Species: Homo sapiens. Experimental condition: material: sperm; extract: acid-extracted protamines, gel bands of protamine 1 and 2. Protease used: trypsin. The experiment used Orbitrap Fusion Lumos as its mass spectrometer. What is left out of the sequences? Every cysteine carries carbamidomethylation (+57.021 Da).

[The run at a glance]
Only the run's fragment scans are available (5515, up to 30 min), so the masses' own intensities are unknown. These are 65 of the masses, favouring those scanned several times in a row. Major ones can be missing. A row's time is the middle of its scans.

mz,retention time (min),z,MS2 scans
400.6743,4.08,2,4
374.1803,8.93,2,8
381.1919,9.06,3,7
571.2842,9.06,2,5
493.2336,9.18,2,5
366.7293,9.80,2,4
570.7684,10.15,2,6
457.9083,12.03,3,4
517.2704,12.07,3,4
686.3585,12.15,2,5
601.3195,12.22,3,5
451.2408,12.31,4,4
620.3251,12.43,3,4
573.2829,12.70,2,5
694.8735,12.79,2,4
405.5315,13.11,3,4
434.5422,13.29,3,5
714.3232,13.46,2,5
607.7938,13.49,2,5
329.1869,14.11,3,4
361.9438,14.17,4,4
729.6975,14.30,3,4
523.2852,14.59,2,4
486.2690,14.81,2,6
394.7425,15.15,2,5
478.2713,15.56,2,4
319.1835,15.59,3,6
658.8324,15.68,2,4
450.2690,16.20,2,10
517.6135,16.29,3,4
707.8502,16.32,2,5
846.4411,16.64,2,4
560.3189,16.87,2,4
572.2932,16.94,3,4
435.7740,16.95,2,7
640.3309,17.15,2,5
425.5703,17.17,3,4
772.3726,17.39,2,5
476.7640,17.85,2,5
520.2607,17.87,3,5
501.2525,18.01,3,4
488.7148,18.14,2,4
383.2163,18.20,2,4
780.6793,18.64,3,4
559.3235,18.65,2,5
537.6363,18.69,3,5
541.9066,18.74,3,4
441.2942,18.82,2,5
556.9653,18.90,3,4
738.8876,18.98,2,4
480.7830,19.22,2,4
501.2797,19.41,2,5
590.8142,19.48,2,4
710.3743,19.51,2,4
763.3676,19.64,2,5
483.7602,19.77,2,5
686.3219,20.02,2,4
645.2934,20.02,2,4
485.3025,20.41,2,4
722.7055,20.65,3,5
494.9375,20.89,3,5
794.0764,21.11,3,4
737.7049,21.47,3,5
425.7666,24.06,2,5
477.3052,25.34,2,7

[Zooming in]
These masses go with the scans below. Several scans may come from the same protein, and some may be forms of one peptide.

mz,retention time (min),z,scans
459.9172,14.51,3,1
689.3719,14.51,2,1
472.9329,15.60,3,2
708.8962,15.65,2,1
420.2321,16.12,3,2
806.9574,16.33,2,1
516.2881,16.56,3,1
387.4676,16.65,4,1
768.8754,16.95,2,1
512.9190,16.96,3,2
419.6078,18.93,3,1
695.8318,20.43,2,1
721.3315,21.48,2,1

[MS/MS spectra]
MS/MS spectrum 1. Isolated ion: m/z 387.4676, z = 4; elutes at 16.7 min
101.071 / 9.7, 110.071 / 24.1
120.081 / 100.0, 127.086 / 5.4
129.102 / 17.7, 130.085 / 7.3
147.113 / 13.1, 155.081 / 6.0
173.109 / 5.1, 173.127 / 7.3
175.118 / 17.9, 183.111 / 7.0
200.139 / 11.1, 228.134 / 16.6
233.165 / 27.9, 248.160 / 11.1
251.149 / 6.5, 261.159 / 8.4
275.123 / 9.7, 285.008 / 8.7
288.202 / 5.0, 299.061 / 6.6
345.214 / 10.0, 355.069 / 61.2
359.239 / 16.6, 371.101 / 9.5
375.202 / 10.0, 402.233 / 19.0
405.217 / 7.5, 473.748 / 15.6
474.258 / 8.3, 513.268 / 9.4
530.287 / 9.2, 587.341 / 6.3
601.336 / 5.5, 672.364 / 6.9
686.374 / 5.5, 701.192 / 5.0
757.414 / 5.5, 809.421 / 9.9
Candidate sequences:
* FLNLIHHAAQGPTK - very strong, 99%
What each peak is:
120.081  immonium F
233.165  a2
110.071  immonium H
402.233  y4
129.102  y1-18
228.134  int(LN)
473.748  y9^2
147.113  y1
248.160  y2
200.139  int(LN-28)
345.214  y3
375.202  b3
809.421  y8
275.123  int(HH)
101.071  immonium Q
513.268  y5-17
530.287  y5
261.159  b2
405.217  y8^2
130.085  y1-17
672.364  y7
251.149  int(IH)
155.081  int(GP)
601.336  y6
127.086  int(GP-28)
173.109  y3^2

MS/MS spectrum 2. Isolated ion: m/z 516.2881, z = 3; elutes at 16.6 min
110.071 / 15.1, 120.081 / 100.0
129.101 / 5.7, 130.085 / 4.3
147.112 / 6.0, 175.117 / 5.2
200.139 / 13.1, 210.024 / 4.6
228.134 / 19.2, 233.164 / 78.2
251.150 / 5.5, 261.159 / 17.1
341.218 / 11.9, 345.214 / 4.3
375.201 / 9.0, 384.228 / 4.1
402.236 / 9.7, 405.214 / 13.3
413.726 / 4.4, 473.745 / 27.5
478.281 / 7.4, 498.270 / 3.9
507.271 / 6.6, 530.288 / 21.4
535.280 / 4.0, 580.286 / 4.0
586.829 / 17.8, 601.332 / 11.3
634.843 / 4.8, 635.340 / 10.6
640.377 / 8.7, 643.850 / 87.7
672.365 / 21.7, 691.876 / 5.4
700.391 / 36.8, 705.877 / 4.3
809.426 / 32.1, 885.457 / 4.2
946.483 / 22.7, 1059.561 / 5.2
The same neutral mass as scan 1, in a different charge state and at about the same time. The peaks in common include scan 1's y3, y4, y5, y6, y7, y8, y8^2 and y9^2.
Candidate sequences:
* FLNLIHHAAQGPTK - very strong, 99%
What each peak is:
120.081  immonium F
643.850  y12^2
233.164  a2
700.391  y13^2
809.426  y8
473.745  y9^2
946.483  y9
672.365  y7
530.288  y5
228.134  int(LN)
586.829  y11^2
261.159  b2
110.071  immonium H
405.214  y8^2
200.139  int(LN-28)
341.218  int(LNL)
601.332  y6
635.340  y12-17^2
402.236  y4
375.201  b3
147.112  y1
129.101  y1-18
251.150  int(IH)
691.876  b13-18^2
1059.561  y10
634.843  y12-18^2
130.085  y1-17
345.214  y3
384.228  y4-18

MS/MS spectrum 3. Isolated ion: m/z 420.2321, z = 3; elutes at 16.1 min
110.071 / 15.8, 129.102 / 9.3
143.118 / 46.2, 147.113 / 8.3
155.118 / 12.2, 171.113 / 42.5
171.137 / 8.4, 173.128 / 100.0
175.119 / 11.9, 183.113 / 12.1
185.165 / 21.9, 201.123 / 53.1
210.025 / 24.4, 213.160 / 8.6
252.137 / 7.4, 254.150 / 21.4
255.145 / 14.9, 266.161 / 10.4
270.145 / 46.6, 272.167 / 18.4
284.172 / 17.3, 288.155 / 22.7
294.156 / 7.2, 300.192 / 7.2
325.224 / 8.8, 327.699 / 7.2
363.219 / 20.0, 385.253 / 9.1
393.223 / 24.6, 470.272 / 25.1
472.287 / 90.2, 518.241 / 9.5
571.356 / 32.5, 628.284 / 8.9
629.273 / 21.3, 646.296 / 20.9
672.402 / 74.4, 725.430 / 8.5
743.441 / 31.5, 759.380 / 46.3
Candidate sequences:
* LSSLVIQM[+31.9898]AHK - strong, 85%
What each peak is:
173.128  a2
201.123  b2
270.145  b3-18
759.380  y6
288.155  b3
629.273  y5-17
646.296  y5
284.172  y2
110.071  immonium H
183.113  b2-18
266.161  y2-18
518.241  y4
129.102  y1-18
147.113  y1
300.192  int(SLV)

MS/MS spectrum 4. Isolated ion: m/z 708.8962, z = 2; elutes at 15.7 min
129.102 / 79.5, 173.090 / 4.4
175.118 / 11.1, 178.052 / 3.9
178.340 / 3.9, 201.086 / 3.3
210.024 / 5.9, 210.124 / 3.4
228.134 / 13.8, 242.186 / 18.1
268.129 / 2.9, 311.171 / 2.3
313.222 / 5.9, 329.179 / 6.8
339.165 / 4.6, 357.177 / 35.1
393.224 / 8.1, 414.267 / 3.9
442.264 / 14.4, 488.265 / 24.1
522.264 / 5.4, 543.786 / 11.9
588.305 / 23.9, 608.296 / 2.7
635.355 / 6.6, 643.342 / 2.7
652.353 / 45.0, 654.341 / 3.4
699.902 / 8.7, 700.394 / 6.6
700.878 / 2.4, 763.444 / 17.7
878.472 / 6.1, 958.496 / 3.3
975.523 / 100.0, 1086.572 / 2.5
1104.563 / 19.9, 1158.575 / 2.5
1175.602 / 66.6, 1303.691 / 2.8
Candidate sequences:
* IKAEPDKIEAFR - very strong, 99%
What each peak is:
975.523  y8
1175.602  y10
652.353  y11^2
488.265  y8^2
588.305  y10^2
1104.563  y9
242.186  b2
763.444  y6
442.264  b4
543.786  y9-18^2
175.118  y1
393.224  y3
329.179  int(KAE)
635.355  y5
878.472  y7
313.222  b3
522.264  y4
173.090  int(AE-28)
414.267  a4
654.341  b6
201.086  int(AE)
958.496  y8-17
1303.691  y11
643.342  y11-18^2
1158.575  y10-17
311.171  int(KAE-18)

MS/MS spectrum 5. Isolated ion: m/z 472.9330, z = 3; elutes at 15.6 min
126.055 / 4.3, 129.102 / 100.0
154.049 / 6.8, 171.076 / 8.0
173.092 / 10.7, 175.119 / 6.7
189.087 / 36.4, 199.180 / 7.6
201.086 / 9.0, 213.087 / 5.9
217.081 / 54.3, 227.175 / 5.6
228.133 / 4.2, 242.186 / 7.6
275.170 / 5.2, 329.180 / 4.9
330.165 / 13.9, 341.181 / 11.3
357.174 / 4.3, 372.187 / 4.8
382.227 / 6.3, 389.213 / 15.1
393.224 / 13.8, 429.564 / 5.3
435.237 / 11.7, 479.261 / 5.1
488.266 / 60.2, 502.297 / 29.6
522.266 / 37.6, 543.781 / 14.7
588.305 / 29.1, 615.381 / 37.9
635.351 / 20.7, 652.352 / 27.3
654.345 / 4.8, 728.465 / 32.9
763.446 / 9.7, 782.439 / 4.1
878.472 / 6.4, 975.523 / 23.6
The same neutral mass as scan 4, at another charge and at about the same time. The peaks in common include scan 4's y4, y5, y6, y7, y8, y8^2, y10^2 and y11^2.
Candidate sequences:
* IKAEPDKIEAFR - very strong, 99%
What each peak is:
488.266  y8^2
522.266  y4
588.305  y10^2
652.352  y11^2
975.523  y8
635.351  y5
543.781  y9-18^2
393.224  y3
435.237  y11^3
341.181  int(PDK)
763.446  y6
242.186  b2
175.119  y1
878.472  y7
382.227  y6^2
479.261  y8-18^2
329.180  int(KAE)
654.345  b6
782.439  b7

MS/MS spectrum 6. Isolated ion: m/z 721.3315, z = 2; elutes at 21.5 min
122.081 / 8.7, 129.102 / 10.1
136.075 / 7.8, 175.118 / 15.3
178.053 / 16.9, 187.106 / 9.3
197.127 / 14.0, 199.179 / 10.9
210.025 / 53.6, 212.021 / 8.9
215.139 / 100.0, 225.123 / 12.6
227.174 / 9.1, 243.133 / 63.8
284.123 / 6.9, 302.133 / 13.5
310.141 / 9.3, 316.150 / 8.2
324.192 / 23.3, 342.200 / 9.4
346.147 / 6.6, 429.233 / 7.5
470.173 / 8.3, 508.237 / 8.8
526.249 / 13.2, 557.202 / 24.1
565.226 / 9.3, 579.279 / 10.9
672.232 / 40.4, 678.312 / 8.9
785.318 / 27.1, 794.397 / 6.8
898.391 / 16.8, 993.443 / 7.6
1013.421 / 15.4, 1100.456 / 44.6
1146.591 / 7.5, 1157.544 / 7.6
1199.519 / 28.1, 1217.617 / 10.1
Candidate sequences:
* EIVSDLIDSCM[+31.9898]K - strong, 90%
What each peak is:
215.139  a2
243.133  b2
1100.456  y9
672.232  y5
1199.519  y10
785.318  y6
557.202  y4
324.192  b3-18
898.391  y7
1013.421  y8
302.133  int(VSD)
526.249  b5-18
225.123  b2-18
199.179  int(LI-28)
129.102  y1-18
342.200  b3
187.106  int(VS)
310.141  y2
227.174  int(LI)
470.173  y3
316.150  int(SDL)
429.233  b4
284.123  int(VSD-18)

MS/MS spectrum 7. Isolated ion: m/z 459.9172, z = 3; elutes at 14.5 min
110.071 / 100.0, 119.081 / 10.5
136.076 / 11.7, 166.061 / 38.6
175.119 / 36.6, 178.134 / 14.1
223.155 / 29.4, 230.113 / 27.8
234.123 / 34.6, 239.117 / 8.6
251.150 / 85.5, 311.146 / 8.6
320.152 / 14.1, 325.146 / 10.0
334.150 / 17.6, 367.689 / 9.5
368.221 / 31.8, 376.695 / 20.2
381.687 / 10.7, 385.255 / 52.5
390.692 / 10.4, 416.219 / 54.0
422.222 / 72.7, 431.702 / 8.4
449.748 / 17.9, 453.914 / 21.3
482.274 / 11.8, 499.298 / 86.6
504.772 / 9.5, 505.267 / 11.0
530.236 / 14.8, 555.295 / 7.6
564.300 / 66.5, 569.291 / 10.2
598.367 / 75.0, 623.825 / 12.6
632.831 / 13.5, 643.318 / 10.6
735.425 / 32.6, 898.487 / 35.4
Candidate sequences:
* LHTQYHVNPLR - very strong, 99%
What each peak is:
110.071  immonium H
499.298  y4
251.150  b2
598.367  y5
422.222  y10^3
564.300  y9^2
385.255  y3
175.119  y1
898.487  y7
735.425  y6
223.155  a2
230.113  int(TQ)
453.914  precursor-18^3
449.748  y7^2
530.236  int(HTQY)
632.831  y10^2
623.825  y10-18^2
482.274  y4-17
136.076  immonium Y
505.267  y8-17^2
381.687  b6-18^2
643.318  b5
390.692  b6^2
555.295  y9-18^2

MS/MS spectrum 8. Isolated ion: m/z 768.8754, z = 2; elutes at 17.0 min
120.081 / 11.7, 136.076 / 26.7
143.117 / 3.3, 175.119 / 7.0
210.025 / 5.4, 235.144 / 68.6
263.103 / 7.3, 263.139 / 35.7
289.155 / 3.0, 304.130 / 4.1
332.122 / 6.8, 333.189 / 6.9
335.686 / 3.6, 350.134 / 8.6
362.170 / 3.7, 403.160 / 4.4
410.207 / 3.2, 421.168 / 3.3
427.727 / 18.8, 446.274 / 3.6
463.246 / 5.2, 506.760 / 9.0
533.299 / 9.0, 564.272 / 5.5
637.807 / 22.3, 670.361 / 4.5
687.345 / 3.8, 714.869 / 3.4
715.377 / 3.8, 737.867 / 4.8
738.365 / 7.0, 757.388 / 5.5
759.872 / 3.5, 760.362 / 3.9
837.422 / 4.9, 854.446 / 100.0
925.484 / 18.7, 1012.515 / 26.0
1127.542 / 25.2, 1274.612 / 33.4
Candidate sequences:
* YVFDSAPSHSISAR - very strong, 99%
What each peak is:
854.446  y8
235.144  a2
263.139  b2
1274.612  y12
136.076  immonium Y
1012.515  y10
1127.542  y11
637.807  y12^2
427.727  y8^2
925.484  y9
120.081  immonium F
533.299  y5
506.760  y10^2
350.134  int(FDS)
263.103  int(FD)
175.119  y1
333.189  y3
332.122  int(FDS-18)
564.272  y11^2
757.388  y7
463.246  y9^2
837.422  y8-17
670.361  y6
760.362  precursor-17^2
687.345  y13^2
362.170  int(VFD)
446.274  y4
759.872  precursor-18^2
421.168  int(FDSA)
410.207  b3

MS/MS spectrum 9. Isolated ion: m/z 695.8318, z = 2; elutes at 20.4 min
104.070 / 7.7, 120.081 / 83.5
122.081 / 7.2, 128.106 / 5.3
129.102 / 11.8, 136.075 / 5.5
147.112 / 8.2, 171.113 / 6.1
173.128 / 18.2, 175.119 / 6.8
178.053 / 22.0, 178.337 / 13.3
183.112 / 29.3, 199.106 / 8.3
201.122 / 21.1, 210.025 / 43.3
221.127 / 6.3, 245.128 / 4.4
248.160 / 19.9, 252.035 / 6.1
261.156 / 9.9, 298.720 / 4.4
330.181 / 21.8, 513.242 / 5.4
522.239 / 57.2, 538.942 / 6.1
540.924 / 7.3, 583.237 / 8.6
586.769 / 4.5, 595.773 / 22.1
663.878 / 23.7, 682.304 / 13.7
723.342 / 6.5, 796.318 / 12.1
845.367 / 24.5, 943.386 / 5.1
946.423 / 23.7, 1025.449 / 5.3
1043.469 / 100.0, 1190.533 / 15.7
Candidate sequences:
* VTFPTYVM[+31.9898]GDTK - strong, 85%
What each peak is:
1043.469  y9
120.081  immonium F
522.239  y9^2
183.112  b2-18
845.367  y7
946.423  y8
595.773  y10^2
330.181  b3-18
201.122  b2
248.160  y2
173.128  a2
1190.533  y10
682.304  y6
129.102  y1-18
583.237  y5
199.106  int(PT)
147.112  y1
171.113  int(PT-28)
136.075  immonium Y
1025.449  y9-18
586.769  y10-18^2
245.128  int(FP)

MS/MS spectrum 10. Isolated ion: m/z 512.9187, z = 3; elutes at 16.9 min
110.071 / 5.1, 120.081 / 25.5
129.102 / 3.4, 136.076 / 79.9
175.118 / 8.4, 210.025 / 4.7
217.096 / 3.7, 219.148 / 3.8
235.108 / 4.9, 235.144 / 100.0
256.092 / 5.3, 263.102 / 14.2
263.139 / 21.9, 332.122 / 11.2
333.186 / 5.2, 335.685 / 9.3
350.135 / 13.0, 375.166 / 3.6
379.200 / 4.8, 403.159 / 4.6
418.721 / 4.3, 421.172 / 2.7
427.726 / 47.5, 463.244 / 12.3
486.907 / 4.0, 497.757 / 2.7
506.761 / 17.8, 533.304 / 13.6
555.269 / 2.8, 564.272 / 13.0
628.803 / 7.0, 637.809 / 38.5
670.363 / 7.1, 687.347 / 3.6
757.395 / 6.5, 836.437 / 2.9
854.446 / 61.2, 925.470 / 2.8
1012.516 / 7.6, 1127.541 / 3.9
The same neutral mass as scan 8, at another charge and at about the same time. Shared peaks include scan 8's y8^2, y9^2, y10, y10^2, y11, y11^2, y12^2 and y13^2.
Candidate sequences:
* YVFDSAPSHSISAR - very strong, 99%
What each peak is:
235.144  a2
136.076  immonium Y
854.446  y8
427.726  y8^2
637.809  y12^2
120.081  immonium F
263.139  b2
506.761  y10^2
263.102  int(FD)
533.304  y5
564.272  y11^2
350.135  int(FDS)
463.244  y9^2
332.122  int(FDS-18)
335.685  y6^2
175.118  y1
1012.516  y10
670.363  y6
628.803  y12-18^2
757.395  y7
333.186  y3
110.071  immonium H
235.108  int(FD-28)
379.200  y7^2
418.721  y8-18^2
1127.541  y11
687.347  y13^2
836.437  y8-18
555.269  y11-18^2
497.757  y10-18^2
421.172  int(FDSA)

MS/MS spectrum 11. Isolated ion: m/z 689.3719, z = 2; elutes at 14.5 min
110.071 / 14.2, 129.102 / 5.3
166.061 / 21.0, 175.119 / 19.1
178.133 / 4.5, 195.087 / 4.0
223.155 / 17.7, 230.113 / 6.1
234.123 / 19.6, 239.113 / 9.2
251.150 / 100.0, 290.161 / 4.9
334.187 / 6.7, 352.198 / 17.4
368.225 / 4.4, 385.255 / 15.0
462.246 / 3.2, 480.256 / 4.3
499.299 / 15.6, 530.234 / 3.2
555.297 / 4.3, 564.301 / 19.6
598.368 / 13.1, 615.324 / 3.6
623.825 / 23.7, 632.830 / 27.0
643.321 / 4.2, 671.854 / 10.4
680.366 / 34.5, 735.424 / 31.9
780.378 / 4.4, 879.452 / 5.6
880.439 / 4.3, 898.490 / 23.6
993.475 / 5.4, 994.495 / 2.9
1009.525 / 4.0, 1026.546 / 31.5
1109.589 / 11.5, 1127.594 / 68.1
The same neutral mass as scan 7, in a different charge state and at about the same time. Recurring here: that scan's y1, y3, y4, y5, y6, y7, y9^2 and y10^2.
Candidate sequences:
* LHTQYHVNPLR - very strong, 99%
What each peak is:
251.150  b2
1127.594  y9
680.366  precursor-18^2
735.424  y6
1026.546  y8
632.830  y10^2
623.825  y10-18^2
898.490  y7
564.301  y9^2
175.119  y1
223.155  a2
352.198  b3
499.299  y4
385.255  y3
110.071  immonium H
598.368  y5
1109.589  y9-18
239.113  int(HT)
334.187  b3-18
230.113  int(TQ)
879.452  b7
780.378  b6
368.225  y3-17
480.256  b4
555.297  y9-18^2
643.321  b5
1009.525  y8-17
615.324  a5
530.234  int(HTQY)
462.246  b4-18

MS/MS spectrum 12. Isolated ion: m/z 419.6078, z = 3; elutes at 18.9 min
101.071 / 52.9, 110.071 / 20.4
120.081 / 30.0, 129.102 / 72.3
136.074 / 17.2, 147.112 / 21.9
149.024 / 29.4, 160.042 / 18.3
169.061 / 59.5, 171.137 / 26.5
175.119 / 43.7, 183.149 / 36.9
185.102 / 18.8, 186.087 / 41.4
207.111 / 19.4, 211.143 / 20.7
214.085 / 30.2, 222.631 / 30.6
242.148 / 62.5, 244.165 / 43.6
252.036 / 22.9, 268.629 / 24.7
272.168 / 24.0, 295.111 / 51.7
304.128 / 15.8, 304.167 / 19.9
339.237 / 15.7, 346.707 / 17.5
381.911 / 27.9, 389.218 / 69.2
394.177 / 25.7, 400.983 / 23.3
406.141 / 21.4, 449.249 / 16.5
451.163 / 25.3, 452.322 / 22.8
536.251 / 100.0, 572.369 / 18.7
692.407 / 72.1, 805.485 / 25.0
Candidate sequences:
* LPLKLPTLHPK - very strong, 99%
What each peak is:
129.102  y1-18
692.407  y6
244.165  y2
183.149  a2
381.911  y10^3
805.485  y7
452.322  b4
147.112  y1
211.143  b2
110.071  immonium H
572.369  y10^2
346.707  y6^2
449.249  int(PTLH)
339.237  int(PLK)

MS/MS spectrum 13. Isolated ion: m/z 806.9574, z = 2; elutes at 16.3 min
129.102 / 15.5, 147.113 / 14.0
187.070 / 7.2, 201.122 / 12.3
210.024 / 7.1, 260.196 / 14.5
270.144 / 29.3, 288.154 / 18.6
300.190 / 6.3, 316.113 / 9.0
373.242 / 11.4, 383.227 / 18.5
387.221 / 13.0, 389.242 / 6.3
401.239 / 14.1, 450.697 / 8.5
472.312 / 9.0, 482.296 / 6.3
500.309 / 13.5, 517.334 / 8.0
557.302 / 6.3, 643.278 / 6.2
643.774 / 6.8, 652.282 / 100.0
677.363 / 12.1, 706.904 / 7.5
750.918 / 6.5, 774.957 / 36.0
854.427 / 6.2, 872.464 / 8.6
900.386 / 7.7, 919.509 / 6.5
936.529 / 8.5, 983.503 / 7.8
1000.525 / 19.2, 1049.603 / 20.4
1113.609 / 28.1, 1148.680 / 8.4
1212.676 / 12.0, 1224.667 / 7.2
Against scan 3, the neutral mass is about 354.23 Da heavier. Recurring here: scan 3's b2, b3 and y1. Shifted by that mass: scan 3's y4 to 872.464 (y7 here), y5 to 1000.525 (y8 here), y6 to 1113.609 (y9 here).
Candidate sequences:
* LSSLVIQM[+15.9949]AHKEIK - very strong, 99%
What each peak is:
774.957  precursor-64^2
270.144  b3-18
1113.609  y9
1049.603  y9-64
1000.525  y8
288.154  b3
383.227  b4-18
129.102  y1-18
260.196  y2
401.239  b4
147.113  y1
500.309  b5
387.221  int(SSLV)
201.122  b2
677.363  b12^2
1212.676  y10
373.242  a4
472.312  a5
872.464  y7
936.529  y8-64
1148.680  y10-64
517.334  y4
983.503  y8-17
706.904  y12^2
1224.667  b11
482.296  b5-18
557.302  y9^2
389.242  y3
300.190  int(SLV)

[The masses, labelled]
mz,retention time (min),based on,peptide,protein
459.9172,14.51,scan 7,LHTQYHVNPLR,CFAP144P1
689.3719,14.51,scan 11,LHTQYHVNPLR,CFAP144P1
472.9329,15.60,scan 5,IKAEPDKIEAFR,PGK2
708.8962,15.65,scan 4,IKAEPDKIEAFR,PGK2
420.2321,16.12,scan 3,LSSLVIQM[+31.9898]AHK,AKAP4
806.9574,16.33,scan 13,LSSLVIQM[+15.9949]AHKEIK,AKAP4
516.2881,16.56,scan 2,FLNLIHHAAQGPTK,CFAP144P1
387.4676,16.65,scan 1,FLNLIHHAAQGPTK,CFAP144P1
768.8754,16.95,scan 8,YVFDSAPSHSISAR,CIMAP1A
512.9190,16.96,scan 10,YVFDSAPSHSISAR,CIMAP1A
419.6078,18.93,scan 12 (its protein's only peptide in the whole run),LPLKLPTLHPK,SPMIP1 (rests on one peptide)
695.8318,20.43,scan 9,VTFPTYVM[+31.9898]GDTK,CABYR
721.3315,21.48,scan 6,EIVSDLIDSCM[+31.9898]K,AKAP4

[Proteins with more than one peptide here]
- Scans 1, 2, 7 and 11: 2 peptides of Protein CFAP144P1 (CFAP144P1, Q6ZVS7). These scans cover residues 33-43 and 67-80 of its 135 residues.
- Scans 3, 6 and 13: 3 peptides of A-kinase anchor protein 4 (AKAP4, Q5JQC9). These scans cover residues 224-237 and 377-388 of its 854 residues.